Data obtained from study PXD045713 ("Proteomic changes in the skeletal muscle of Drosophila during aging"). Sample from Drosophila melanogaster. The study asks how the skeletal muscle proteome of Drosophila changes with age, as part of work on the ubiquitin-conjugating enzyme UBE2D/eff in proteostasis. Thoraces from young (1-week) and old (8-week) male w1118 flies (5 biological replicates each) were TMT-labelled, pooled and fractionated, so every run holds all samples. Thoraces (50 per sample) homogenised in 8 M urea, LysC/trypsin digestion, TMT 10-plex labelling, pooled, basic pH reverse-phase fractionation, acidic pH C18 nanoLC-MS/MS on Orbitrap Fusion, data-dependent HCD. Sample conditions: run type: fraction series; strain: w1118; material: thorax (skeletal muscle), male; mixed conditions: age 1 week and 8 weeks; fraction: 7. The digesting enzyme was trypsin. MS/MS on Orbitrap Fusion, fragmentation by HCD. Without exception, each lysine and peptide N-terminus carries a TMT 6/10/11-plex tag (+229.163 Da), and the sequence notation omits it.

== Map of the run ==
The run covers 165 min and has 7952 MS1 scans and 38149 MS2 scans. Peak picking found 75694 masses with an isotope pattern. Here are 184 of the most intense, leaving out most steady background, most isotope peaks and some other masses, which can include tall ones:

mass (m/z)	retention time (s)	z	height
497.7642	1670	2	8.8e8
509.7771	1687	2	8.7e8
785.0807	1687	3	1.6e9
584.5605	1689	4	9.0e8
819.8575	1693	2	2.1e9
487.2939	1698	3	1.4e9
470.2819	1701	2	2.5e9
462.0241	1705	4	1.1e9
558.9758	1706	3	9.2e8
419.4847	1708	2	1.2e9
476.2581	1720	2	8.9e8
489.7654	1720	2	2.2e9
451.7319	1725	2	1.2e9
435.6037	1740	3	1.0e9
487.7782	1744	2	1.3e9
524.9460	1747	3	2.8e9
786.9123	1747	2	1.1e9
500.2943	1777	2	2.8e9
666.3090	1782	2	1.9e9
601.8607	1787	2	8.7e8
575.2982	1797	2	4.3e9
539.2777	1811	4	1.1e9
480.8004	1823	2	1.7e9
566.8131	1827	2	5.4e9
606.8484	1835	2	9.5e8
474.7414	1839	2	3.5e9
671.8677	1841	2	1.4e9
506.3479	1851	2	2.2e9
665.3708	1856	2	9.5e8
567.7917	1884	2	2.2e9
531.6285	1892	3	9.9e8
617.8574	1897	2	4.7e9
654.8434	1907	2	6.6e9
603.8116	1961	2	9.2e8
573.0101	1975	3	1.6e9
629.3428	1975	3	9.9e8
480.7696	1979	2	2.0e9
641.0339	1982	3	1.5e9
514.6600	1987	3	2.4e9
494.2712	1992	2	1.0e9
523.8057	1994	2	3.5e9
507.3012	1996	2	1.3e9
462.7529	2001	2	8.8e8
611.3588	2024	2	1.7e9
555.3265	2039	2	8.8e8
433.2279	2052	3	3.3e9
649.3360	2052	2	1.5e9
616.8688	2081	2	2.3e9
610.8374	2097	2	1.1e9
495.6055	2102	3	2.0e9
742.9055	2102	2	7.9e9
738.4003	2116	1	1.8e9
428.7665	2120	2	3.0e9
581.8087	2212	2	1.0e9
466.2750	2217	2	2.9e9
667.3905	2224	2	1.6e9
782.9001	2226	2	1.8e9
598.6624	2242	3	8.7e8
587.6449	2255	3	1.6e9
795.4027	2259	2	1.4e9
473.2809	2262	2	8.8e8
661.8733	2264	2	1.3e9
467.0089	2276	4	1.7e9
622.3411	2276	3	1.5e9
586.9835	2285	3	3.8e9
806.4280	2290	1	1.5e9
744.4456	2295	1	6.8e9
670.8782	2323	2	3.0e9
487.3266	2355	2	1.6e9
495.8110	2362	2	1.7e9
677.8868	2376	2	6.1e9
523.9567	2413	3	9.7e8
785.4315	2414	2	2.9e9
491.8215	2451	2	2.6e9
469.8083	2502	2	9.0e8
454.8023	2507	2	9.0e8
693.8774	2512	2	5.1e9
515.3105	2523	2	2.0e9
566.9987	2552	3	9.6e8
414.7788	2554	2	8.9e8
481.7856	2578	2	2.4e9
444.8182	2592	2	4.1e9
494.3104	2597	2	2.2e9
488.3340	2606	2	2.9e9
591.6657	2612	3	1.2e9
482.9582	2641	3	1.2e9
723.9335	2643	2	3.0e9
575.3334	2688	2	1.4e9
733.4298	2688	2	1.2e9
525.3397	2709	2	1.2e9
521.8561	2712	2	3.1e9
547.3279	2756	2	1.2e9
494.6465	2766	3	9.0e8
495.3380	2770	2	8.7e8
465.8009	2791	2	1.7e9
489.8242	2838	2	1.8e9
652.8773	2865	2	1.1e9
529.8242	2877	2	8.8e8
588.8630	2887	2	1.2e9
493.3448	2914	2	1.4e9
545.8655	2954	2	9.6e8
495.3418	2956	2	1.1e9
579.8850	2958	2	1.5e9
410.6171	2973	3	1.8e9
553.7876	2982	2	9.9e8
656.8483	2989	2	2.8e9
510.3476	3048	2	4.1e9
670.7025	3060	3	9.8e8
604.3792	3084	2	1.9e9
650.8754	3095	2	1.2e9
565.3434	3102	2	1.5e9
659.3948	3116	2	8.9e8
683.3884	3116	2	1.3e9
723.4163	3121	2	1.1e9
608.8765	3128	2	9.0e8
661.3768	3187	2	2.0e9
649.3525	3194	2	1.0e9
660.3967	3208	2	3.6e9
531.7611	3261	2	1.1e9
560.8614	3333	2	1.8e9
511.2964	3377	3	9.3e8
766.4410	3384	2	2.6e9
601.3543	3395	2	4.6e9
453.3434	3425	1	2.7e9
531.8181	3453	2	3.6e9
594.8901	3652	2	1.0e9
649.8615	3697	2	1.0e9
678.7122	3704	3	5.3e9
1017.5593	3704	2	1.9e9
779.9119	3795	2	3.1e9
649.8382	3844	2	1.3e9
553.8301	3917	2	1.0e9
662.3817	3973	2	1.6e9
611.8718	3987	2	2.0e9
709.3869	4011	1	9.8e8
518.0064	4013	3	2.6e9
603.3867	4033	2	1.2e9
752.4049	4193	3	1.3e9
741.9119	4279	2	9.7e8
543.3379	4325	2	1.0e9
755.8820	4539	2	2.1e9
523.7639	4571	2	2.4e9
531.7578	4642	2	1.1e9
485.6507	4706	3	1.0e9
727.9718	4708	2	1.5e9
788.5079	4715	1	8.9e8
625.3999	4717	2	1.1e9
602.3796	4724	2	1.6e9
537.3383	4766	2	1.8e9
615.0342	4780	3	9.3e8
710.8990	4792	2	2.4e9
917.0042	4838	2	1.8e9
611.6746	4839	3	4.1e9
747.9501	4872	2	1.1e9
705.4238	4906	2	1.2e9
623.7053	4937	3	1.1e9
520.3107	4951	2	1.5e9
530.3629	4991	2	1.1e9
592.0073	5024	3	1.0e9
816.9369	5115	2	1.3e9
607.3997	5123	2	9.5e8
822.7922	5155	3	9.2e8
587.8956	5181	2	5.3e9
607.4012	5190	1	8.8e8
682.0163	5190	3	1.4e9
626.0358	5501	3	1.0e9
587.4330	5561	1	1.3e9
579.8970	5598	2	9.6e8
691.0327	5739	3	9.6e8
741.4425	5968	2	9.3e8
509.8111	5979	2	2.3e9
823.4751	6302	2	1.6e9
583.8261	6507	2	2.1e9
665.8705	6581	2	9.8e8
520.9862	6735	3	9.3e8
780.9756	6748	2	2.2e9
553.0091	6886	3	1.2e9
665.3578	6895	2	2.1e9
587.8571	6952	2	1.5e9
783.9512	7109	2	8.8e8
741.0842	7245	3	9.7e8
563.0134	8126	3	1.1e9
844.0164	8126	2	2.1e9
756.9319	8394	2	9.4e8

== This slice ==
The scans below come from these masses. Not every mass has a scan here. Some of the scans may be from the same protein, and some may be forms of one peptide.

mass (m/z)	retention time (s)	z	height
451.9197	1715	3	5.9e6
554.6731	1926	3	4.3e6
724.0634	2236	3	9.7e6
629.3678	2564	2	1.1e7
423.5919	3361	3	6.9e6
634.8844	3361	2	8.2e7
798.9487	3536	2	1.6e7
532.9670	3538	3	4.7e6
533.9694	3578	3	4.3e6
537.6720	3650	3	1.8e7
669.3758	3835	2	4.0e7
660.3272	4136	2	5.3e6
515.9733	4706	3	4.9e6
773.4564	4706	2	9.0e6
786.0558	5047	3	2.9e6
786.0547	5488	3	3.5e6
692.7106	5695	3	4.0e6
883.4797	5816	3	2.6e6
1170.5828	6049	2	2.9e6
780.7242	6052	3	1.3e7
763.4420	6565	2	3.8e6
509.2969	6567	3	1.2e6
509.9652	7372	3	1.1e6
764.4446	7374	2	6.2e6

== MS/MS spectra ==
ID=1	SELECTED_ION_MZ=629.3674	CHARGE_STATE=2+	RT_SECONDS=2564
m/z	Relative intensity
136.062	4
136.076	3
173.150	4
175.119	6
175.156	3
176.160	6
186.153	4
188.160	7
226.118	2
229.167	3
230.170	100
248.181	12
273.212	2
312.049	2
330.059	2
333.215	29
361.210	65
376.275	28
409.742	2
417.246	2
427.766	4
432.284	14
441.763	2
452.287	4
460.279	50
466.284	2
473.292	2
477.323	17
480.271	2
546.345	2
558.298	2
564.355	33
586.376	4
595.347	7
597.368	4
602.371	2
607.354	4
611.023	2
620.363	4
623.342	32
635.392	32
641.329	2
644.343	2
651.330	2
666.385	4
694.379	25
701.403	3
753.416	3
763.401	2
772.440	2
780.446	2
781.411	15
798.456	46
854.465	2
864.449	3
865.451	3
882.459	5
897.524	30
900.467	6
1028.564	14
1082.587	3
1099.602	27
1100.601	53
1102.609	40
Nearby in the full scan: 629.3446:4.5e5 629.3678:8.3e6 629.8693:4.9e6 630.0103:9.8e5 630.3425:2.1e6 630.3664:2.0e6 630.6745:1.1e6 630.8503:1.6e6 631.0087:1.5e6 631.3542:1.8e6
Match: MVYASTK
Certainty: secure, 99%
Alternatives: none close
Peak labels: 136.076 -> imm(Y) | 230.170 -> cleaved tag | 333.215 -> a1+ | 361.210 -> b1+ | 376.275 -> y1+ | 432.284 -> a2+ | 460.279 -> b2+ | 477.323 -> y2+ | 546.345 -> y3-H2O+ | 564.355 -> y3+ | 595.347 -> a3+ | 620.363 -> p-H2O++ | 623.342 -> b3+ | 635.392 -> y4+ | 666.385 -> a4+ | 694.379 -> b4+ | 753.416 -> a5+ | 763.401 -> b5-H2O+ | 780.446 -> y5-H2O+ | 781.411 -> b5+ | 798.456 -> y5+ | 854.465 -> a6+ | 864.449 -> b6-H2O+ | 865.451 -> b6-H2O+ iso1 | 882.459 -> b6+ | 897.524 -> y6+

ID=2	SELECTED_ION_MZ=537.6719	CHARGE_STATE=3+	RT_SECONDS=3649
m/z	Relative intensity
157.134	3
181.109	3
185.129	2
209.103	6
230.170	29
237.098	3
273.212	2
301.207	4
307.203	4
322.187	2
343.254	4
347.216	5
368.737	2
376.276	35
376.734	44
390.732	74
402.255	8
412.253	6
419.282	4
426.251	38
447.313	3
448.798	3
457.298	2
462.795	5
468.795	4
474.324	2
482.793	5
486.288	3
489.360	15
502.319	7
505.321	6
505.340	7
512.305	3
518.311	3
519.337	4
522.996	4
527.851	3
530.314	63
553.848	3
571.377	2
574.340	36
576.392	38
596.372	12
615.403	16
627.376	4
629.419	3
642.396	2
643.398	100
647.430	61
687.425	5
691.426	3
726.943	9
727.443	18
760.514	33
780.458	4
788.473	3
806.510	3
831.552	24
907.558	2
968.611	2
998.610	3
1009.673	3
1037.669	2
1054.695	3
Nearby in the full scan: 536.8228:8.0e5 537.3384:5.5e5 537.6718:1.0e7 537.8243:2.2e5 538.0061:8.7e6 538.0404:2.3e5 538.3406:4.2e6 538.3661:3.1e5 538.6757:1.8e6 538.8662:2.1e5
Match: ATQLHAIASLK
Certainty: secure, 99%
Alternatives: none close
Peak labels: 157.134 -> internal AI-CO | 181.109 -> internal HA-CO | 185.129 -> internal AI | 209.103 -> internal HA | 230.170 -> cleaved tag | 273.212 -> a1+ | 301.207 -> b1+ | 322.187 -> internal LHA | 376.276 -> y1+ | 390.732 -> b5++ | 402.255 -> b2+ | 426.251 -> b6++ | 482.793 -> b7++ | 489.360 -> y2+ | 502.319 -> a3+ | 512.305 -> b3-H2O+ | 518.311 -> b8++ | 530.314 -> b3+ | 576.392 -> y3+ | 596.372 -> y9-H2O++ | 615.403 -> a4+ | 629.419 -> y4-H2O+ | 643.398 -> b4+ | 647.430 -> y4+ | 760.514 -> y5+ | 780.458 -> b5+ | 831.552 -> y6+ | 968.611 -> y7+

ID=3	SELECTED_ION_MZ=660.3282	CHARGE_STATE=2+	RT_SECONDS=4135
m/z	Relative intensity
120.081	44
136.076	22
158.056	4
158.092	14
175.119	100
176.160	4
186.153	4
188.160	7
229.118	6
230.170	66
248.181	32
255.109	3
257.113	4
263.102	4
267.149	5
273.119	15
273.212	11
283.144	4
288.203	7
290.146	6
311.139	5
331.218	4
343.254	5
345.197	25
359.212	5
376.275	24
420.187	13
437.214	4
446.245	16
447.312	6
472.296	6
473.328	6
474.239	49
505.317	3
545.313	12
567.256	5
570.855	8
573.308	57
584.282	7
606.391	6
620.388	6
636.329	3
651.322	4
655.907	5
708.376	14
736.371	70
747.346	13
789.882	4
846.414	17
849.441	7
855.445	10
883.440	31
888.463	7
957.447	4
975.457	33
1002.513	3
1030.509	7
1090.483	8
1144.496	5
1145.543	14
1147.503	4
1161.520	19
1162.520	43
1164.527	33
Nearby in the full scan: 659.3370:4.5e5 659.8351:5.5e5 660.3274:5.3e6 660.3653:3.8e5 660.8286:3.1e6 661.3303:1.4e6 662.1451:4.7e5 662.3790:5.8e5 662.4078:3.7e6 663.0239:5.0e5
Match: DEVYFFDR
Certainty: secure, 99%
Alternatives: none close
Peak labels: 120.081 -> imm(F) | 136.076 -> imm(Y) | 158.092 -> y1-NH3+ | 175.119 -> y1+ | 229.118 -> internal EV | 230.170 -> cleaved tag | 263.102 -> internal FD | 273.119 -> y2-NH3+ | 283.144 -> internal YF-CO | 290.146 -> y2+ | 311.139 -> internal YF | 345.197 -> b1+ | 420.187 -> y3-NH3+ | 437.214 -> y3+ | 446.245 -> a2+ | 474.239 -> b2+ | 545.313 -> a3+ | 567.256 -> y4-NH3+ | 573.308 -> b3+ | 584.282 -> y4+ | 651.322 -> p-H2O++ | 708.376 -> a4+ | 736.371 -> b4+ | 747.346 -> y5+ | 846.414 -> y6+ | 855.445 -> a5+ | 883.440 -> b5+ | 957.447 -> y7-H2O+ | 975.457 -> y7+ | 1002.513 -> a6+ | 1030.509 -> b6+ | 1145.543 -> b7+

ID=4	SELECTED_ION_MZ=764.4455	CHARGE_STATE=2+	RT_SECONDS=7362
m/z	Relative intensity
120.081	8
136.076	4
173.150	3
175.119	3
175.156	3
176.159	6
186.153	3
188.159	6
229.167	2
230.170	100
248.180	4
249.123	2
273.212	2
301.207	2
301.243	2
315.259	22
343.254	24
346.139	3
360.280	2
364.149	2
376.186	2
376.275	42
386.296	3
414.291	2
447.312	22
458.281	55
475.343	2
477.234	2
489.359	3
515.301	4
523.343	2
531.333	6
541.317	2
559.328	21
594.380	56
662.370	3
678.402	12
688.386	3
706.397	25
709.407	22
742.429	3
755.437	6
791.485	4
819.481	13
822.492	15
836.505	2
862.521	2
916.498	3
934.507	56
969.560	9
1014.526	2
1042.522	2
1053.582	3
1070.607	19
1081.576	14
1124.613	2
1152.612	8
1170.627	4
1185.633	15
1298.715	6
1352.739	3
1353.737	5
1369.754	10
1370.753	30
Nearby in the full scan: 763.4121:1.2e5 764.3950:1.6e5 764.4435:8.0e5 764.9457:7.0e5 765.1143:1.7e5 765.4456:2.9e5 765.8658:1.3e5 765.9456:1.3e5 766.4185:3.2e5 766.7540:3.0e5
Match: IDTFLDFAK
Certainty: secure, 99%
Alternatives: none close
Peak labels: 120.081 -> imm(F) | 230.170 -> cleaved tag | 249.123 -> internal TF | 315.259 -> a1+ | 343.254 -> b1+ | 346.139 -> internal DTF-H2O | 364.149 -> internal DTF | 376.186 -> internal FLD | 376.275 -> y1+ | 447.312 -> y2+ | 458.281 -> b2+ | 477.234 -> internal DTFL | 531.333 -> a3+ | 541.317 -> b3-H2O+ | 559.328 -> b3+ | 594.380 -> y3+ | 678.402 -> a4+ | 688.386 -> b4-H2O+ | 706.397 -> b4+ | 709.407 -> y4+ | 755.437 -> p-H2O++ | 791.485 -> a5+ | 819.481 -> b5+ | 822.492 -> y5+ | 916.498 -> b6-H2O+ | 934.507 -> b6+ | 969.560 -> y6+ | 1053.582 -> y7-NH3+ | 1070.607 -> y7+ | 1081.576 -> b7+ | 1124.613 -> a8+ | 1152.612 -> b8+ | 1185.633 -> y8+

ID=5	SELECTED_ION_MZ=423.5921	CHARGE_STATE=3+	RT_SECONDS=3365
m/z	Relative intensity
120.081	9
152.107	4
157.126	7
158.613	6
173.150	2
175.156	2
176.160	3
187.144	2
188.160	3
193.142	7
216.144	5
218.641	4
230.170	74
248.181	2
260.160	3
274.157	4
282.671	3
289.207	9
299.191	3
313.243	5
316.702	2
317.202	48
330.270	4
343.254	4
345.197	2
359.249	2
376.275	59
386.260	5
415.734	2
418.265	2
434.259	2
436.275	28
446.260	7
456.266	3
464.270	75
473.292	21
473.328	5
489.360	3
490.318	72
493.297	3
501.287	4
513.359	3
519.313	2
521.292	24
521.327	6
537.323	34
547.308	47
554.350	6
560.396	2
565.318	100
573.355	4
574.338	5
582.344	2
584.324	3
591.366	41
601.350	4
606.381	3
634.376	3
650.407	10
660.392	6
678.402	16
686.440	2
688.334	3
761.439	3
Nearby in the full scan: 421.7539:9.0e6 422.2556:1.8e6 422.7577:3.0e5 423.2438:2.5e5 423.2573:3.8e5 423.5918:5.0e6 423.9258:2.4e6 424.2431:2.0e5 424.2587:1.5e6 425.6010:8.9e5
Match: SFTLTNK
Certainty: secure, 99%
Alternatives: none close
Peak labels: 120.081 -> imm(F) | 230.170 -> cleaved tag | 289.207 -> a1+ | 317.202 -> b1+ | 359.249 -> y1-NH3+ | 376.275 -> y1+ | 436.275 -> a2+ | 446.260 -> b2-H2O+ | 464.270 -> b2+ | 473.292 -> y2-NH3+ | 490.318 -> y2+ | 537.323 -> a3+ | 547.308 -> b3-H2O+ | 565.318 -> b3+ | 573.355 -> y3-H2O+ | 574.338 -> y3-NH3+ | 591.366 -> y3+ | 650.407 -> a4+ | 660.392 -> b4-H2O+ | 678.402 -> b4+ | 686.440 -> y4-H2O+ | 761.439 -> b5-H2O+

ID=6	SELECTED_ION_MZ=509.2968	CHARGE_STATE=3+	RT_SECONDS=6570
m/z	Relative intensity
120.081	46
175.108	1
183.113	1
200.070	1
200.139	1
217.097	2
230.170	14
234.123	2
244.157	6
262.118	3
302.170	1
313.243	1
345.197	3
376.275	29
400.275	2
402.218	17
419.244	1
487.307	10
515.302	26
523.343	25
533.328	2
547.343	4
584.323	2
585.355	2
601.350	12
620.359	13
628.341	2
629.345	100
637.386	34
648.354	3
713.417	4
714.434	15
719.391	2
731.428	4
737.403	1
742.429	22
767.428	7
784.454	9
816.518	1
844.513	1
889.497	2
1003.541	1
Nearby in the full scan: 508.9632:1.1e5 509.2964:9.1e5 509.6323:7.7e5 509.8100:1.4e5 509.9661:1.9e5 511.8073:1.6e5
Match: DGINIFNFK
Certainty: secure, 99%
Alternatives: none close
Peak labels: 120.081 -> imm(F) | 230.170 -> cleaved tag | 234.123 -> internal FN-CO | 262.118 -> internal FN | 345.197 -> b1+ | 376.275 -> y1+ | 402.218 -> b2+ | 487.307 -> a3+ | 515.302 -> b3+ | 523.343 -> y2+ | 601.350 -> a4+ | 620.359 -> y3-NH3+ | 629.345 -> b4+ | 637.386 -> y3+ | 714.434 -> a5+ | 742.429 -> b5+ | 767.428 -> y4-NH3+ | 784.454 -> y4+ | 889.497 -> b6+ | 1003.541 -> b7+

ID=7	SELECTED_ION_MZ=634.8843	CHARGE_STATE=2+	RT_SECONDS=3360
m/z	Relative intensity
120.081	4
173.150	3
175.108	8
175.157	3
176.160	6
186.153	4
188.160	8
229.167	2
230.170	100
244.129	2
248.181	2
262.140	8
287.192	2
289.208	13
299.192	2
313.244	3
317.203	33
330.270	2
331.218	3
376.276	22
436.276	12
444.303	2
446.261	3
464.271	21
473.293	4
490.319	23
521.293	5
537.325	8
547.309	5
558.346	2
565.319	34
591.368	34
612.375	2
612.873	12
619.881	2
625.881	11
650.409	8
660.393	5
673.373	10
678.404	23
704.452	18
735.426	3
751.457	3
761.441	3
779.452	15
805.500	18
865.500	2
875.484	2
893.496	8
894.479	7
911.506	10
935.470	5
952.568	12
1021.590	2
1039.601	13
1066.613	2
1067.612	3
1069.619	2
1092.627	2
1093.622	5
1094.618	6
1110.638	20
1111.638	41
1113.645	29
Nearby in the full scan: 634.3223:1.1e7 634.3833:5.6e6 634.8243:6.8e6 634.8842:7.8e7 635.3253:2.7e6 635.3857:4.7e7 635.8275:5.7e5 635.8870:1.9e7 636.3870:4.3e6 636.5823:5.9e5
The same neutral mass as scan 5, at another charge and at about the same time. Recurring here: that scan's b1+, b2+, b3+, b4+, y1+, y2+ and y3+.
Match: SFTLTNK
Certainty: secure, 99%
Alternatives: none close
Peak labels: 120.081 -> imm(F) | 230.170 -> cleaved tag | 289.208 -> a1+ | 317.203 -> b1+ | 376.276 -> y1+ | 436.276 -> a2+ | 446.261 -> b2-H2O+ | 464.271 -> b2+ | 473.293 -> y2-NH3+ | 490.319 -> y2+ | 537.325 -> a3+ | 547.309 -> b3-H2O+ | 565.319 -> b3+ | 591.368 -> y3+ | 625.881 -> p-H2O++ | 650.409 -> a4+ | 660.393 -> b4-H2O+ | 678.404 -> b4+ | 704.452 -> y4+ | 751.457 -> a5+ | 761.441 -> b5-H2O+ | 779.452 -> b5+ | 805.500 -> y5+ | 865.500 -> a6+ | 875.484 -> b6-H2O+ | 893.496 -> b6+ | 952.568 -> y6+

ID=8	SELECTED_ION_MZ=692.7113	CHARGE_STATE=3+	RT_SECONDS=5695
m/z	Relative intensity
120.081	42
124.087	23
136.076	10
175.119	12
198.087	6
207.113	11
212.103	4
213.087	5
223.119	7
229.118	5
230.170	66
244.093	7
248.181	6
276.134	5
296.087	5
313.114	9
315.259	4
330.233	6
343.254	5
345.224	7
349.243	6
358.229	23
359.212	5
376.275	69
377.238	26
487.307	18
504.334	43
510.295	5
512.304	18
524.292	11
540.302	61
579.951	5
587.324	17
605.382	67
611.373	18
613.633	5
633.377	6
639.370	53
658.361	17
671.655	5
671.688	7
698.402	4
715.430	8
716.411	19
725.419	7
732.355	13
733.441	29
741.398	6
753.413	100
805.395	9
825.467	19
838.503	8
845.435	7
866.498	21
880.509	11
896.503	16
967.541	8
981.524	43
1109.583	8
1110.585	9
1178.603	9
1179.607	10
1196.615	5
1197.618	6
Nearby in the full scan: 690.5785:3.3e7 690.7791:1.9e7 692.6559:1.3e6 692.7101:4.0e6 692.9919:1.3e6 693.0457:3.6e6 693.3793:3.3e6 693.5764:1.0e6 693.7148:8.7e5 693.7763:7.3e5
Match: FYVNIDQSFQTQK
Certainty: secure, 99%
Alternatives: none close
Peak labels: 120.081 -> imm(F) | 136.076 -> imm(Y) | 229.118 -> internal ID | 230.170 -> cleaved tag | 244.093 -> internal DQ | 276.134 -> internal FQ | 349.243 -> a1+ | 376.275 -> y1+ | 377.238 -> b1+ | 487.307 -> y2-NH3+ | 504.334 -> y2+ | 512.304 -> a2+ | 540.302 -> b2+ | 605.382 -> y3+ | 611.373 -> a3+ | 639.370 -> b3+ | 715.430 -> y4-H2O+ | 716.411 -> y4-NH3+ | 725.419 -> a4+ | 733.441 -> y4+ | 753.413 -> b4+ | 838.503 -> a5+ | 866.498 -> b5+ | 880.509 -> y5+ | 967.541 -> y6+ | 981.524 -> b6+ | 1109.583 -> b7+ | 1110.585 -> b7+ iso1 | 1178.603 -> b8-H2O+ | 1179.607 -> b8-H2O+ iso1 | 1196.615 -> b8+ | 1197.618 -> b8+ iso1

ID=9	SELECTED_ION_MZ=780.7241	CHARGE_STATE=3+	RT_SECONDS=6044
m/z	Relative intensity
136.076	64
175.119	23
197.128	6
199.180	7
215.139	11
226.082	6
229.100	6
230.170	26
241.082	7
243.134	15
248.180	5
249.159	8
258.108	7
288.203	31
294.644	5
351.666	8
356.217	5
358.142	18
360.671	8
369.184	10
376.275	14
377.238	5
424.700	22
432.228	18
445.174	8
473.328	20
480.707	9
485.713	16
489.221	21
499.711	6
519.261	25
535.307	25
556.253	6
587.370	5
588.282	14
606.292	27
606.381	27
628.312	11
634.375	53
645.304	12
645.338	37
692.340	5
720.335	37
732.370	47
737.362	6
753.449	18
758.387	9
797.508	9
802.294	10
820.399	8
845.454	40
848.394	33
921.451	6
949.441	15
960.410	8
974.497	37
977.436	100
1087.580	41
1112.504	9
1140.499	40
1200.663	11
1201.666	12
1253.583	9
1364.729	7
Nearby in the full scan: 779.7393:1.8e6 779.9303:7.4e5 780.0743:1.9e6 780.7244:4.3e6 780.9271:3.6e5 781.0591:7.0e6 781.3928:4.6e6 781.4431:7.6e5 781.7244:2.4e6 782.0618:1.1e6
Match: SDSSNQEYIIELSPMEIR
Certainty: secure, 99%
Alternatives: none close
Peak labels: 136.076 -> imm(Y) | 175.119 -> y1+ | 215.139 -> internal IE-CO | 229.100 -> internal PM | 230.170 -> cleaved tag | 243.134 -> internal IE | 258.108 -> internal QE | 288.203 -> y2+ | 356.217 -> internal IIE | 358.142 -> internal PME | 432.228 -> b2+ | 445.174 -> internal SPME | 519.261 -> b3+ | 588.282 -> b4-H2O+ | 606.292 -> b4+ | 628.312 -> y5-NH3+ | 645.338 -> y5+ | 692.340 -> a5+ | 720.335 -> b5+ | 732.370 -> y6+ | 820.399 -> a6+ | 845.454 -> y7+ | 848.394 -> b6+ | 949.441 -> a7+ | 960.410 -> b7-NH3+ | 974.497 -> y8+ | 977.436 -> b7+ | 1087.580 -> y9+ | 1112.504 -> a8+ | 1140.499 -> b8+ | 1200.663 -> y10+ | 1201.666 -> y10+ iso1 | 1253.583 -> b9+

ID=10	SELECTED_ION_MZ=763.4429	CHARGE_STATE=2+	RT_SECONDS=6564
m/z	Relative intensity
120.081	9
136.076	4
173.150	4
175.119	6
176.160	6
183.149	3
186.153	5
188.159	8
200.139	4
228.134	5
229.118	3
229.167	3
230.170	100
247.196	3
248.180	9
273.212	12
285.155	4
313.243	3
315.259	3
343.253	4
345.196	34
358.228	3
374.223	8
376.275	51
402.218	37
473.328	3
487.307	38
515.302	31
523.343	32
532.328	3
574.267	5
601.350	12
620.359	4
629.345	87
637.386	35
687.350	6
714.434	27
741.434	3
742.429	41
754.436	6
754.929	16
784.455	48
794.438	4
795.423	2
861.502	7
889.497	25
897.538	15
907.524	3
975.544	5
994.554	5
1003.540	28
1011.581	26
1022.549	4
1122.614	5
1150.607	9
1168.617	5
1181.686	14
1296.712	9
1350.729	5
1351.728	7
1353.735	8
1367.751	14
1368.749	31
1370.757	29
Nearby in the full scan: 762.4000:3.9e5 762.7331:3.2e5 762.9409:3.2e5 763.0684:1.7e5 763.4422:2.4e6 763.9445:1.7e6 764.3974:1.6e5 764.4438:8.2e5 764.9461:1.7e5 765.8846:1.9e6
The same neutral mass as scan 6, in a different charge state and at about the same time. Recurring here: scan 6's b4+, b5+, b6+, b7+, y1+, y2+, y3+ and y4+.
Match: DGINIFNFK
Certainty: secure, 99%
Alternatives: none close
Peak labels: 120.081 -> imm(F) | 200.139 -> internal IN-CO | 228.134 -> internal IN | 230.170 -> cleaved tag | 285.155 -> internal GIN | 345.196 -> b1+ | 374.223 -> a2+ | 376.275 -> y1+ | 402.218 -> b2+ | 487.307 -> a3+ | 515.302 -> b3+ | 523.343 -> y2+ | 601.350 -> a4+ | 620.359 -> y3-NH3+ | 629.345 -> b4+ | 637.386 -> y3+ | 714.434 -> a5+ | 742.429 -> b5+ | 754.436 -> p-H2O++ | 754.929 -> p-NH3++ | 784.455 -> y4+ | 861.502 -> a6+ | 889.497 -> b6+ | 897.538 -> y5+ | 975.544 -> a7+ | 994.554 -> y6-NH3+ | 1003.540 -> b7+ | 1011.581 -> y6+ | 1122.614 -> a8+ | 1150.607 -> b8+ | 1181.686 -> y8+

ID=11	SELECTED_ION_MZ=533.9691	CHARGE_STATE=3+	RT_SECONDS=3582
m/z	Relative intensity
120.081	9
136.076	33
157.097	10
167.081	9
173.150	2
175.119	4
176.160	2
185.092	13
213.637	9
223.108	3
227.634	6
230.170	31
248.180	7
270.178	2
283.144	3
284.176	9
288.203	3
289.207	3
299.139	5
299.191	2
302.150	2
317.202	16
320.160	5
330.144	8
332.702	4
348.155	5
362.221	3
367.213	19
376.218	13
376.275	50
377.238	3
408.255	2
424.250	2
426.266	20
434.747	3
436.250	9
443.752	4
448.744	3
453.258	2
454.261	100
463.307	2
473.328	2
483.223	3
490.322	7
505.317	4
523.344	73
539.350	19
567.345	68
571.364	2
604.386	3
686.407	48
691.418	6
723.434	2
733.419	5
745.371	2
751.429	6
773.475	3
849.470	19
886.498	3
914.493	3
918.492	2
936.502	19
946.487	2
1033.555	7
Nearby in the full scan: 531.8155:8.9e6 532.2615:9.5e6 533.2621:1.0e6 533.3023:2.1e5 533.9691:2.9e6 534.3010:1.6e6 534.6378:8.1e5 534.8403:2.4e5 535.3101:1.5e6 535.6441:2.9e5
Match: SHLPSYYFK
Certainty: secure, 99%
Alternatives: none close
Peak labels: 120.081 -> imm(F) | 136.076 -> imm(Y) | 157.097 -> internal PS-CO | 167.081 -> internal PS-H2O | 185.092 -> internal PS | 227.634 -> b2++ | 230.170 -> cleaved tag | 284.176 -> b3++ | 289.207 -> a1+ | 317.202 -> b1+ | 330.144 -> internal PSY-H2O | 332.702 -> b4++ | 348.155 -> internal PSY | 367.213 -> b5-H2O++ | 376.218 -> b5++ | 376.275 -> y1+ | 426.266 -> a2+ | 436.250 -> b2-H2O+ | 448.744 -> b6-H2O++ | 454.261 -> b2+ | 523.344 -> y2+ | 539.350 -> a3+ | 567.345 -> b3+ | 686.407 -> y3+ | 723.434 -> a5+ | 733.419 -> b5-H2O+ | 751.429 -> b5+ | 849.470 -> y4+ | 886.498 -> a6+ | 914.493 -> b6+ | 918.492 -> y5-H2O+ | 936.502 -> y5+ | 1033.555 -> y6+

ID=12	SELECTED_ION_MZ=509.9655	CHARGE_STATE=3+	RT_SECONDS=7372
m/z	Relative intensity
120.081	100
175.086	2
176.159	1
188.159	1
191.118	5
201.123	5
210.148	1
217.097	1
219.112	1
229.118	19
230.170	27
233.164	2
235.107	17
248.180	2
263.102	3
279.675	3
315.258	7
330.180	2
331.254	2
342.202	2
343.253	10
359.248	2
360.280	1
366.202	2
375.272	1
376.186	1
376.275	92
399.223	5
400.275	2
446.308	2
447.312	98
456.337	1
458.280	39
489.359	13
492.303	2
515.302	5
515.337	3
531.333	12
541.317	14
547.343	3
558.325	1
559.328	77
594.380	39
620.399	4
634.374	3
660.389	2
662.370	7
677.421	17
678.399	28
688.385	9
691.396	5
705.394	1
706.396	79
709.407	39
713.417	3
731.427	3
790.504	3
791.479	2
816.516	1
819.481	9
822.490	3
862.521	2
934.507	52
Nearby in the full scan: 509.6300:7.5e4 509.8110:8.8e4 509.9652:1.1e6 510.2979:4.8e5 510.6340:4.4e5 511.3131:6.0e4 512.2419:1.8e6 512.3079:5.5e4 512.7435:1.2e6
Same neutral mass as scan 4, at another charge and at about the same time. The peaks in common include scan 4's b4+, b5+, b6+, y1+, y2+, y3+, y4+ and y5+.
Match: IDTFLDFAK
Certainty: secure, 99%
Alternatives: none close
Peak labels: 120.081 -> imm(F) | 191.118 -> internal FA-CO | 201.123 -> internal LD-CO | 219.112 -> internal FA | 229.118 -> internal LD | 230.170 -> cleaved tag | 235.107 -> internal DF-CO | 263.102 -> internal DF | 315.258 -> a1+ | 343.253 -> b1+ | 359.248 -> y1-NH3+ | 376.186 -> internal FLD | 376.275 -> y1+ | 447.312 -> y2+ | 458.280 -> b2+ | 531.333 -> a3+ | 541.317 -> b3-H2O+ | 559.328 -> b3+ | 594.380 -> y3+ | 678.399 -> a4+ | 688.385 -> b4-H2O+ | 691.396 -> y4-H2O+ | 706.396 -> b4+ | 709.407 -> y4+ | 819.481 -> b5+ | 822.490 -> y5+ | 934.507 -> b6+

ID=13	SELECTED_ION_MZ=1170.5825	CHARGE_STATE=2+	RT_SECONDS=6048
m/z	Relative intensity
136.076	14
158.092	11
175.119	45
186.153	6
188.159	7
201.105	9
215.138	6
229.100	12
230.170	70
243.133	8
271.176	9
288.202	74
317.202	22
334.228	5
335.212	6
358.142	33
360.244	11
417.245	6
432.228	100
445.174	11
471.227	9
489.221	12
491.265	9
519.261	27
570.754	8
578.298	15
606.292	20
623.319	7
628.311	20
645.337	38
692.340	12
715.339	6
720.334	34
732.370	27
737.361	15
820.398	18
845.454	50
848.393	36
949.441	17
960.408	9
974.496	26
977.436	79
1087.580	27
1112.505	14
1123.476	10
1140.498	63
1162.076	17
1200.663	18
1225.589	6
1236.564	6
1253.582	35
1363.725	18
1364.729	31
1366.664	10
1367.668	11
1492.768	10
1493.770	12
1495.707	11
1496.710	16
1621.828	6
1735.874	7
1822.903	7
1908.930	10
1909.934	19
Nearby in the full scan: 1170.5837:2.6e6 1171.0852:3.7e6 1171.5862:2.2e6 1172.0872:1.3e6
The same neutral mass as scan 9, at another charge and at about the same time. Recurring here: that scan's y1+, y2+, y5+, y6+, y7+, y8+, y9+ and y10+.
Match: SDSSNQEYIIELSPMEIR
Certainty: secure, 99%
Alternatives: none close
Peak labels: 136.076 -> imm(Y) | 158.092 -> y1-NH3+ | 175.119 -> y1+ | 201.105 -> internal PM-CO | 215.138 -> internal IE-CO | 229.100 -> internal PM | 230.170 -> cleaved tag | 243.133 -> internal IE | 271.176 -> y2-NH3+ | 288.202 -> y2+ | 317.202 -> b1+ | 358.142 -> internal PME | 417.245 -> y3+ | 432.228 -> b2+ | 445.174 -> internal SPME | 471.227 -> internal PMEI | 491.265 -> a3+ | 519.261 -> b3+ | 578.298 -> a4+ | 606.292 -> b4+ | 628.311 -> y5-NH3+ | 645.337 -> y5+ | 692.340 -> a5+ | 715.339 -> y6-NH3+ | 720.334 -> b5+ | 732.370 -> y6+ | 820.398 -> a6+ | 845.454 -> y7+ | 848.393 -> b6+ | 949.441 -> a7+ | 960.408 -> b7-NH3+ | 974.496 -> y8+ | 977.436 -> b7+ | 1087.580 -> y9+ | 1112.505 -> a8+ | 1123.476 -> b8-NH3+ | 1140.498 -> b8+ | 1162.076 -> p-NH3++ | 1200.663 -> y10+ | 1225.589 -> a9+ | 1236.564 -> b9-NH3+ | 1253.582 -> b9+ | 1363.725 -> y11+ | 1366.664 -> b10+ | 1367.668 -> b10+ iso1 | 1492.768 -> y12+ | 1493.770 -> y12+ iso1 | 1495.707 -> b11+ | 1496.710 -> b11+ iso1 | 1908.930 -> y16+ | 1909.934 -> y16+ iso1

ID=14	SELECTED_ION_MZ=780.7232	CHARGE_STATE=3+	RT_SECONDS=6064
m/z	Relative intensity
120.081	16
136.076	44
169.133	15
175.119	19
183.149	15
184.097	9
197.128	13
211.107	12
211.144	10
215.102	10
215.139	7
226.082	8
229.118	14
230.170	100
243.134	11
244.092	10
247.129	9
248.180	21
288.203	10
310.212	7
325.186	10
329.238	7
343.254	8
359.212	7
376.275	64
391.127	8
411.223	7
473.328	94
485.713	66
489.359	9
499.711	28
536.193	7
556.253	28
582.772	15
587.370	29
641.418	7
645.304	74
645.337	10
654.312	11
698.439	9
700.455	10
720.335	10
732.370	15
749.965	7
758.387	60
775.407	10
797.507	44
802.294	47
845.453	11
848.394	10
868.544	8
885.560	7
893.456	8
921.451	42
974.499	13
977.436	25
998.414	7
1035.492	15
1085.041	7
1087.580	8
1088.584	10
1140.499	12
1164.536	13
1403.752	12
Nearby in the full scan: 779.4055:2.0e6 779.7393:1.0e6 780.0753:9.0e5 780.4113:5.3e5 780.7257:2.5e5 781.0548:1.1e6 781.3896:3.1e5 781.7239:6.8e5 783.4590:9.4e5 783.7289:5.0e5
The same neutral mass as scan 13, in a different charge state and at about the same time. The peaks in common include scan 13's b8+, y1+, y2+, y5+, y6+, y7+, y8+ and y9+.
Match: SDSSNQEYIIELSPMEIR
Certainty: probable, 90%
Alternatives: none close
Peak labels: 136.076 -> imm(Y) | 175.119 -> y1+ | 230.170 -> cleaved tag | 288.203 -> y2+ | 645.337 -> y5+ | 720.335 -> b5+ | 732.370 -> y6+ | 845.453 -> y7+ | 848.394 -> b6+ | 974.499 -> y8+ | 977.436 -> b7+ | 1087.580 -> y9+ | 1088.584 -> y9+ iso1 | 1140.499 -> b8+

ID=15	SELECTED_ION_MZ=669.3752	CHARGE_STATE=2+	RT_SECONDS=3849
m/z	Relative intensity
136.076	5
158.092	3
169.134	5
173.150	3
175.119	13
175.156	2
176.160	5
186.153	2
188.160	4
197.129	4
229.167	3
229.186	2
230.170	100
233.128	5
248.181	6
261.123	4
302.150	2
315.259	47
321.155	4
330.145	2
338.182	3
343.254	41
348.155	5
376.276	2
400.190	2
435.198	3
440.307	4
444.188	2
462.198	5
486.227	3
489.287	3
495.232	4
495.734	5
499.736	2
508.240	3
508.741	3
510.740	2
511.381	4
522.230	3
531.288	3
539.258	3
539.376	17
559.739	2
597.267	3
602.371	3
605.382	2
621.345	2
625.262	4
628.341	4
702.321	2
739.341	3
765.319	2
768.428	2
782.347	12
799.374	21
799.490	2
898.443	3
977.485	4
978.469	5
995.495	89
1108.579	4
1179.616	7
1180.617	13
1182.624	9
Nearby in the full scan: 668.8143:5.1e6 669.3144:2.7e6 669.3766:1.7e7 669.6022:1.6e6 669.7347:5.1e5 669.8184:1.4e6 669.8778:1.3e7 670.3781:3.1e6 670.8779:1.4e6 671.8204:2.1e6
Match: IPVPYSNYR
Certainty: secure, 99%
Alternatives: none close
Peak labels: 136.076 -> imm(Y) | 158.092 -> y1-NH3+ | 169.134 -> internal PV-CO | 175.119 -> y1+ | 197.129 -> internal PV | 230.170 -> cleaved tag | 233.128 -> internal PY-CO | 261.123 -> internal PY | 315.259 -> a1+ | 321.155 -> y2-NH3+ | 330.145 -> internal PYS-H2O | 338.182 -> y2+ | 343.254 -> b1+ | 348.155 -> internal PYS | 400.190 -> y6++ | 435.198 -> y3-NH3+ | 440.307 -> b2+ | 462.198 -> internal PYSN | 511.381 -> a3+ | 522.230 -> y4-NH3+ | 539.258 -> y4+ | 539.376 -> b3+ | 625.262 -> internal PYSNY | 702.321 -> y5+ | 782.347 -> y6-NH3+ | 799.374 -> y6+ | 799.490 -> b5+ | 898.443 -> y7+ | 977.485 -> y8-H2O+ | 978.469 -> y8-NH3+ | 995.495 -> y8+

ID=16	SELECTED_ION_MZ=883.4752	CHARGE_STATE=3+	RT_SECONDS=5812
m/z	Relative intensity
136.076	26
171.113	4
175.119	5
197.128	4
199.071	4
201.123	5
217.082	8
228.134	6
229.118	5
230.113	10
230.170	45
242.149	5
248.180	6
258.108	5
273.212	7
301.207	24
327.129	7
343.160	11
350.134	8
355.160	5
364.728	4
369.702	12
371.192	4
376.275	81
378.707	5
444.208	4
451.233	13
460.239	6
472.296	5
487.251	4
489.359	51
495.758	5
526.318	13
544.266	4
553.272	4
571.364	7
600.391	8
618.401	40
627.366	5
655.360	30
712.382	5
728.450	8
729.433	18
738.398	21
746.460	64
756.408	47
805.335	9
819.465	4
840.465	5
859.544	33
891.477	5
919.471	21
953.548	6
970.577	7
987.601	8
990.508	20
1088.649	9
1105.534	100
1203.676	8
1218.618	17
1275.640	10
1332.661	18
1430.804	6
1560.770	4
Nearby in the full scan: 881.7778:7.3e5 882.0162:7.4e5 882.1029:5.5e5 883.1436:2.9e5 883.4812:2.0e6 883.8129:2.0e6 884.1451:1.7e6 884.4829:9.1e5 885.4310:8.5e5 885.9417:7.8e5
Match: APQETYADIGGLDTQIQEIK
Certainty: secure, 99%
Alternatives: none close
Peak labels: 136.076 -> imm(Y) | 171.113 -> internal IG | 199.071 -> internal DT-H2O | 201.123 -> internal DI-CO | 217.082 -> internal DT | 228.134 -> internal IGG | 229.118 -> internal DI | 230.113 -> internal TQ | 230.170 -> cleaved tag | 242.149 -> internal QI | 258.108 -> internal QE | 273.212 -> a1+ | 301.207 -> b1+ | 343.160 -> internal DIGG | 350.134 -> internal YAD | 355.160 -> internal PQE | 364.728 -> y4-H2O++ | 371.192 -> internal IQE | 376.275 -> y1+ | 489.359 -> y2+ | 526.318 -> b3+ | 600.391 -> y3-H2O+ | 618.401 -> y3+ | 627.366 -> a4+ | 655.360 -> b4+ | 728.450 -> y4-H2O+ | 729.433 -> y4-NH3+ | 738.398 -> b5-H2O+ | 746.460 -> y4+ | 756.408 -> b5+ | 859.544 -> y5+ | 891.477 -> a6+ | 919.471 -> b6+ | 970.577 -> y6-NH3+ | 987.601 -> y6+ | 990.508 -> b7+ | 1088.649 -> y7+ | 1105.534 -> b8+ | 1203.676 -> y8+ | 1218.618 -> b9+ | 1275.640 -> b10+ | 1332.661 -> b11+ | 1430.804 -> y11+ | 1560.770 -> b13+

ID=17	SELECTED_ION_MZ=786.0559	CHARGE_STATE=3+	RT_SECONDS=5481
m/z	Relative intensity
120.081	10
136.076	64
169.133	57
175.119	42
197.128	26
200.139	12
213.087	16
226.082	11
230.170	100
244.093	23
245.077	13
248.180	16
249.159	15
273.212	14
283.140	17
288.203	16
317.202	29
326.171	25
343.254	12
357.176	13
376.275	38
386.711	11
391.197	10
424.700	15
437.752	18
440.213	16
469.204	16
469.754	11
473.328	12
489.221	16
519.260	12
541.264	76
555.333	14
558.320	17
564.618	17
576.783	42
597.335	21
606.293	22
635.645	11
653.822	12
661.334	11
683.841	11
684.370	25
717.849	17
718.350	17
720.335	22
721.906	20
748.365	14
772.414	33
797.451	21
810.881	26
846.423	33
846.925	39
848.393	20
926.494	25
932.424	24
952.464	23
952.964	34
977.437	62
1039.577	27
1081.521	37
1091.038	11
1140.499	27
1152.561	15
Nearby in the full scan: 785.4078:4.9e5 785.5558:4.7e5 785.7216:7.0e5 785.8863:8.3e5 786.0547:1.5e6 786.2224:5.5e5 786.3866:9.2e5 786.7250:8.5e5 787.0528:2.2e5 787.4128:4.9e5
Against scan 9, the neutral mass is about 16.00 Da heavier. Recurring here: scan 9's b3+, b4+, b5+, b6+, b7+, b8+, y1+ and y2+. Moved by the same mass: that scan's y5+ to 661.334, y6+ to 748.365.
Match: SDSSNQEYIIELSPM(ox)EIR
Certainty: secure, 99%
Alternatives: none close
Peak labels: 136.076 -> imm(Y) | 175.119 -> y1+ | 230.170 -> cleaved tag | 288.203 -> y2+ | 317.202 -> b1+ | 519.260 -> b3+ | 597.335 -> y5-CH4SO+ | 606.293 -> b4+ | 661.334 -> y5+ | 684.370 -> y6-CH4SO+ | 720.335 -> b5+ | 748.365 -> y6+ | 797.451 -> y7-CH4SO+ | 848.393 -> b6+ | 926.494 -> y8-CH4SO+ | 977.437 -> b7+ | 1039.577 -> y9-CH4SO+ | 1140.499 -> b8+

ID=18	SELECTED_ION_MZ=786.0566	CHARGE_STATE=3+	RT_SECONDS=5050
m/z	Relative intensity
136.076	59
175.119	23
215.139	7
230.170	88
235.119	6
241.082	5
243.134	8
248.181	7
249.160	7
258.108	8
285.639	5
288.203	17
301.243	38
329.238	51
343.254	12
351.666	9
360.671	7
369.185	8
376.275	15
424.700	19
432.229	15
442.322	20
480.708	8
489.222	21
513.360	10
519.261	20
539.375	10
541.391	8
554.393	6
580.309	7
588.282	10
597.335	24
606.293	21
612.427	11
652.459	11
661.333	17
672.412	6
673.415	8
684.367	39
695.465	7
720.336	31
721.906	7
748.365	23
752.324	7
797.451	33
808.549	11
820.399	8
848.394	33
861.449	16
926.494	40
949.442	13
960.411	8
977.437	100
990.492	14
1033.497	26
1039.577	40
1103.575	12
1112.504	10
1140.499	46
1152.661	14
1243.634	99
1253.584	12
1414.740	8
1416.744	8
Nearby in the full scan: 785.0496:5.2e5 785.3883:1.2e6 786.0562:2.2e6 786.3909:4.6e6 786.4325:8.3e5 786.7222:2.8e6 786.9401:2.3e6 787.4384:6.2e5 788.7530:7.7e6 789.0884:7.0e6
Same precursor as scan 17, but 7 min earlier. The peaks in common include scan 17's b5+, b6+, b7+, b8+, y1+, y2+, y5+ and y6+.
Match: SDSSNQEYIIELSPM(ox)EIR
Certainty: secure, 99%
Alternatives: none close
Peak labels: 136.076 -> imm(Y) | 175.119 -> y1+ | 230.170 -> cleaved tag | 288.203 -> y2+ | 432.229 -> b2+ | 519.261 -> b3+ | 588.282 -> b4-H2O+ | 597.335 -> y5-CH4SO+ | 606.293 -> b4+ | 661.333 -> y5+ | 684.367 -> y6-CH4SO+ | 720.336 -> b5+ | 748.365 -> y6+ | 797.451 -> y7-CH4SO+ | 820.399 -> a6+ | 848.394 -> b6+ | 861.449 -> y7+ | 926.494 -> y8-CH4SO+ | 949.442 -> a7+ | 960.411 -> b7-NH3+ | 977.437 -> b7+ | 990.492 -> y8+ | 1039.577 -> y9-CH4SO+ | 1103.575 -> y9+ | 1112.504 -> a8+ | 1140.499 -> b8+ | 1152.661 -> y10-CH4SO+ | 1253.584 -> b9+

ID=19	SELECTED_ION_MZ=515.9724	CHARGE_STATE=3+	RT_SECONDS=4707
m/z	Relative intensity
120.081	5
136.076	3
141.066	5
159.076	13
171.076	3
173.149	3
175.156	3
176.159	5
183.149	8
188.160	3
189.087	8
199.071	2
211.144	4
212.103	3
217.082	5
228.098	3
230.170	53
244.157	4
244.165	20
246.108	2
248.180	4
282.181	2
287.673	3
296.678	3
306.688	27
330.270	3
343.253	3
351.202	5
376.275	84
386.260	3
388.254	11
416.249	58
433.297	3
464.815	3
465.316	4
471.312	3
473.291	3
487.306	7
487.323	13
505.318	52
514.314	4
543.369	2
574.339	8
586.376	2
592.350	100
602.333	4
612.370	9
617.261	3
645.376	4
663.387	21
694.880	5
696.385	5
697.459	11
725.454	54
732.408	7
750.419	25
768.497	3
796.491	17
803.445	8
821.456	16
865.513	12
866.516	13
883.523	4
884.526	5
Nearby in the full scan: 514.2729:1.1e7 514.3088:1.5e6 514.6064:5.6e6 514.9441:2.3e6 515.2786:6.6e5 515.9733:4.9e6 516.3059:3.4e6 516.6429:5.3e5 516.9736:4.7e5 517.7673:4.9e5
Match: WVPIASASEK
Certainty: secure, 99%
Alternatives: none close
Peak labels: 141.066 -> internal AS-H2O | 159.076 -> internal AS | 183.149 -> internal PI-CO | 189.087 -> internal SE-CO | 199.071 -> internal SE-H2O | 211.144 -> internal PI | 217.082 -> internal SE | 228.098 -> internal SAS-H2O | 230.170 -> cleaved tag | 244.157 -> y2-H2O++ | 246.108 -> internal SAS | 282.181 -> internal PIA | 287.673 -> y3-H2O++ | 296.678 -> y3++ | 376.275 -> y1+ | 388.254 -> a1+ | 416.249 -> b1+ | 487.306 -> y2-H2O+ | 487.323 -> a2+ | 505.318 -> y2+ | 574.339 -> y3-H2O+ | 592.350 -> y3+ | 612.370 -> b3+ | 645.376 -> y4-H2O+ | 663.387 -> y4+ | 697.459 -> a4+ | 725.454 -> b4+ | 732.408 -> y5-H2O+ | 750.419 -> y5+ | 768.497 -> a5+ | 796.491 -> b5+ | 803.445 -> y6-H2O+ | 821.456 -> y6+ | 865.513 -> b6-H2O+ | 866.516 -> b6-H2O+ iso1 | 883.523 -> b6+ | 884.526 -> b6+ iso1

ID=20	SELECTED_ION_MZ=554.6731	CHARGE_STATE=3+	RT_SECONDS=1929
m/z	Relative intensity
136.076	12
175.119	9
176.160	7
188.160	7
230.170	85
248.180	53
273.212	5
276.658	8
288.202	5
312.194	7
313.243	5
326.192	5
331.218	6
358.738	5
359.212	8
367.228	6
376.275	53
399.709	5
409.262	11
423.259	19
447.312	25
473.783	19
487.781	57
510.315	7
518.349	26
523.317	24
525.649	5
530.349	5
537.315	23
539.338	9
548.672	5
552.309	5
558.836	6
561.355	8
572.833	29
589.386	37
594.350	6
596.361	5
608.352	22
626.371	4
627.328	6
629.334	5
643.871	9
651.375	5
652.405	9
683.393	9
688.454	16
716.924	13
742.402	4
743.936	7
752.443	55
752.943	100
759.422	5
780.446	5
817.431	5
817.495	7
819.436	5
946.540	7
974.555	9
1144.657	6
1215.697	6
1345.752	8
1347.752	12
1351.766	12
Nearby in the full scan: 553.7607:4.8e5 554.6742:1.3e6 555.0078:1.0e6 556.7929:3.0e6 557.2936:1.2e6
Match: EKEEVAAAK
Certainty: secure, 99%
Alternatives: none close
Peak labels: 230.170 -> cleaved tag | 331.218 -> a1+ | 358.738 -> b2++ | 359.212 -> b1+ | 376.275 -> y1+ | 423.259 -> b3++ | 447.312 -> y2+ | 487.781 -> b4++ | 518.349 -> y3+ | 537.315 -> b5++ | 548.672 -> p-H2O+++ | 572.833 -> b6++ | 589.386 -> y4+ | 608.352 -> b7++ | 643.871 -> b8++ | 652.405 -> y8++ | 688.454 -> y5+ | 817.495 -> y6+ | 946.540 -> y7+ | 974.555 -> b4+ | 1144.657 -> b6+ | 1215.697 -> b7+

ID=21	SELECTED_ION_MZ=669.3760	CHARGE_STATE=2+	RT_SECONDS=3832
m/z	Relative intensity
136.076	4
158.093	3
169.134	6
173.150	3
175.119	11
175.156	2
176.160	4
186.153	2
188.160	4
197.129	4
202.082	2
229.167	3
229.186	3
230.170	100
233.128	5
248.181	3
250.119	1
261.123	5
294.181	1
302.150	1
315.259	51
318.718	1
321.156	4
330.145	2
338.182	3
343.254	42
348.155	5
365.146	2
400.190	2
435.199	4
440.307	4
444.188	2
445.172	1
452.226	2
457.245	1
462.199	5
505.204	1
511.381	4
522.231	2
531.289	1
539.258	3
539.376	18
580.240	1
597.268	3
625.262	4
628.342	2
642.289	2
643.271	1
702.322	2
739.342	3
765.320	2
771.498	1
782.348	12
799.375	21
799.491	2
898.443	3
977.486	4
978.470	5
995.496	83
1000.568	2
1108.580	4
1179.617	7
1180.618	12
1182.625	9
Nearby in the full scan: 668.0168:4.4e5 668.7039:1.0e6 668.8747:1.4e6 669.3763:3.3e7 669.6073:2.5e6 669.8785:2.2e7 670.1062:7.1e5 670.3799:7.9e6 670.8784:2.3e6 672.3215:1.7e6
Same precursor as scan 15 and at about the same time. The peaks in common include that scan's y1+, y2+, y4+, y5+, y6+, y6++, y7+ and y8+.
Match: IPVPYSNYR
Certainty: secure, 99%
Alternatives: none close
Peak labels: 136.076 -> imm(Y) | 158.093 -> y1-NH3+ | 169.134 -> internal PV-CO | 175.119 -> y1+ | 197.129 -> internal PV | 202.082 -> internal SN | 230.170 -> cleaved tag | 233.128 -> internal PY-CO | 261.123 -> internal PY | 294.181 -> internal PVP | 315.259 -> a1+ | 321.156 -> y2-NH3+ | 330.145 -> internal PYS-H2O | 338.182 -> y2+ | 343.254 -> b1+ | 348.155 -> internal PYS | 365.146 -> internal YSN | 400.190 -> y6++ | 435.199 -> y3-NH3+ | 440.307 -> b2+ | 452.226 -> y3+ | 457.245 -> internal PVPY | 462.199 -> internal PYSN | 511.381 -> a3+ | 522.231 -> y4-NH3+ | 539.258 -> y4+ | 539.376 -> b3+ | 625.262 -> internal PYSNY | 702.322 -> y5+ | 771.498 -> a5+ | 782.348 -> y6-NH3+ | 799.375 -> y6+ | 799.491 -> b5+ | 898.443 -> y7+ | 977.486 -> y8-H2O+ | 978.470 -> y8-NH3+ | 995.496 -> y8+ | 1000.568 -> b7+

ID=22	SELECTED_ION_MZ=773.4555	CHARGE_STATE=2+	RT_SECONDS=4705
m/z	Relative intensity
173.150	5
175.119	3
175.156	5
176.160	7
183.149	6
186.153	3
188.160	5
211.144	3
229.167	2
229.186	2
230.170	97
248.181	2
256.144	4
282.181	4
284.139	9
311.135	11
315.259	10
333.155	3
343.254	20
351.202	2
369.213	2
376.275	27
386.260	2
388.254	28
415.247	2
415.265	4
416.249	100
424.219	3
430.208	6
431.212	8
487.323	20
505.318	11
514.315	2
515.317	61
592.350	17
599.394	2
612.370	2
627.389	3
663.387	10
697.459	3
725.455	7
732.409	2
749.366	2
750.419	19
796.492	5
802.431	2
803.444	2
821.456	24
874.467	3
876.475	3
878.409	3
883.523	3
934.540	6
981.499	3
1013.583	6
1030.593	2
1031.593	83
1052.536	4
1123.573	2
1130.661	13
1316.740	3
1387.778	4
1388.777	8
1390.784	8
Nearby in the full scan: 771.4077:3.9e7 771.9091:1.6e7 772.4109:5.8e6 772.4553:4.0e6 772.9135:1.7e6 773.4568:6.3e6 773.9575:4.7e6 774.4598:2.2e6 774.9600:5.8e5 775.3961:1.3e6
The same neutral mass as scan 19, at another charge and at about the same time. The peaks in common include that scan's b5+, b6+, y1+, y2+, y3+, y4+, y5+ and y6+.
Match: WVPIASASEK
Certainty: secure, 99%
Alternatives: none close
Peak labels: 183.149 -> internal PI-CO | 211.144 -> internal PI | 230.170 -> cleaved tag | 282.181 -> internal PIA | 369.213 -> internal PIAS | 376.275 -> y1+ | 388.254 -> a1+ | 416.249 -> b1+ | 487.323 -> a2+ | 505.318 -> y2+ | 515.317 -> b2+ | 592.350 -> y3+ | 612.370 -> b3+ | 663.387 -> y4+ | 697.459 -> a4+ | 725.455 -> b4+ | 732.409 -> y5-H2O+ | 750.419 -> y5+ | 796.492 -> b5+ | 803.444 -> y6-H2O+ | 821.456 -> y6+ | 883.523 -> b6+ | 934.540 -> y7+ | 1013.583 -> y8-H2O+ | 1031.593 -> y8+ | 1130.661 -> y9+

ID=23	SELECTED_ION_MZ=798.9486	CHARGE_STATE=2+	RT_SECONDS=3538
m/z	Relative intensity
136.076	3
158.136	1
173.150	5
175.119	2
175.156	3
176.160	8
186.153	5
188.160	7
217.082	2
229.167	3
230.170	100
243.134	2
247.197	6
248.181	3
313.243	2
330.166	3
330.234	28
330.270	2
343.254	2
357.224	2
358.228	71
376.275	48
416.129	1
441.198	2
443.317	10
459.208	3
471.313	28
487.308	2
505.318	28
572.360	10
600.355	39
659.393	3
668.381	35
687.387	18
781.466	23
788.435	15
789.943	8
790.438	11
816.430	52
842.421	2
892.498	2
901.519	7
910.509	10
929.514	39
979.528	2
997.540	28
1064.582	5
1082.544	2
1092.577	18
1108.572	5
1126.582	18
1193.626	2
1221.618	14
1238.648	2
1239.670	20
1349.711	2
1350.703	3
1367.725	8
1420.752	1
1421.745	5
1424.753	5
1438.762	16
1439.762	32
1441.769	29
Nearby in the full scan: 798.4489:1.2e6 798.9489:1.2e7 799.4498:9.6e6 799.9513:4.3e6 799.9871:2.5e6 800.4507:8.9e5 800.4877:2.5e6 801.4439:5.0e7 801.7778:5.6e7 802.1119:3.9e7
Match: QLESELYEK
Certainty: secure, 99%
Alternatives: none close
Peak labels: 136.076 -> imm(Y) | 217.082 -> internal ES | 230.170 -> cleaved tag | 243.134 -> internal LE | 330.166 -> internal LES | 330.234 -> a1+ | 358.228 -> b1+ | 376.275 -> y1+ | 443.317 -> a2+ | 459.208 -> internal LESE | 471.313 -> b2+ | 487.308 -> y2-H2O+ | 505.318 -> y2+ | 572.360 -> a3+ | 600.355 -> b3+ | 659.393 -> a4+ | 668.381 -> y3+ | 687.387 -> b4+ | 781.466 -> y4+ | 788.435 -> a5+ | 789.943 -> p-H2O++ | 790.438 -> p-NH3++ | 816.430 -> b5+ | 892.498 -> y5-H2O+ | 901.519 -> a6+ | 910.509 -> y5+ | 929.514 -> b6+ | 979.528 -> y6-H2O+ | 997.540 -> y6+ | 1064.582 -> a7+ | 1092.577 -> b7+ | 1108.572 -> y7-H2O+ | 1126.582 -> y7+ | 1193.626 -> a8+ | 1221.618 -> b8+ | 1239.670 -> y8+

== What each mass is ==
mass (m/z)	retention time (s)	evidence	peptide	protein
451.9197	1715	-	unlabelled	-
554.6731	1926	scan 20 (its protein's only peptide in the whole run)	EKEEVAAAK	MKP-4 (rests on one peptide)
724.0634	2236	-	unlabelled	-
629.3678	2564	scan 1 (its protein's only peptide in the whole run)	MVYASTK	twf (rests on one peptide)
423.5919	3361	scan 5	SFTLTNK	Adh
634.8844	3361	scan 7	SFTLTNK	Adh
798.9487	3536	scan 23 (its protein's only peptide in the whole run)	QLESELYEK	Tango1 (rests on one peptide)
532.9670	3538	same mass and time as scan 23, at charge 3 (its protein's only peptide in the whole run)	QLESELYEK	Tango1 (rests on one peptide)
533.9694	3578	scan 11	SHLPSYYFK	Ance-4-RA
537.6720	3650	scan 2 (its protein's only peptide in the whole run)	ATQLHAIASLK	Nckx30C (rests on one peptide)
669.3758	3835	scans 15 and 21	IPVPYSNYR	LManII
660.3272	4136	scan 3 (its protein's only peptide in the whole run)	DEVYFFDR	mRNA-cap (rests on one peptide)
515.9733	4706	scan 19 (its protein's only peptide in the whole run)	WVPIASASEK	BCL7-like (rests on one peptide)
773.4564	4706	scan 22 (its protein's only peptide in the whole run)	WVPIASASEK	BCL7-like (rests on one peptide)
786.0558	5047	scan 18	SDSSNQEYIIELSPM(ox)EIR	LManII
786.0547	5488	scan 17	SDSSNQEYIIELSPM(ox)EIR	LManII
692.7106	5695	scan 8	FYVNIDQSFQTQK	Ance-4-RA
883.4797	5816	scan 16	APQETYADIGGLDTQIQEIK	Rpt2
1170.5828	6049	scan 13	SDSSNQEYIIELSPMEIR	LManII
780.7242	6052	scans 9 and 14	SDSSNQEYIIELSPMEIR	LManII
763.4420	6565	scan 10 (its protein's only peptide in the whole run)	DGINIFNFK	Uncharacterized protein, isoform C (Q7PLP5) (rests on one peptide)
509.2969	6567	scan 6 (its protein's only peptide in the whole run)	DGINIFNFK	Uncharacterized protein, isoform C (Q7PLP5) (rests on one peptide)
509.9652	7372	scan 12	IDTFLDFAK	LManII
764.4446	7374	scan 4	IDTFLDFAK	LManII

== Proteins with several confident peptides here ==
- Scans 4, 9, 12, 13, 14, 15, 17, 18 and 21: 3 peptides of Alpha-mannosidase (LManII, Q9VKV1). These scans cover residues 276-284, 520-528 and 1054-1071 of its 1080 residues.
- Scans 8 and 11: 2 peptides of Angiotensin-converting enzyme (Ance-4-RA, E1NZB7). These scans cover residues 401-409 and 515-527 of its 629 residues.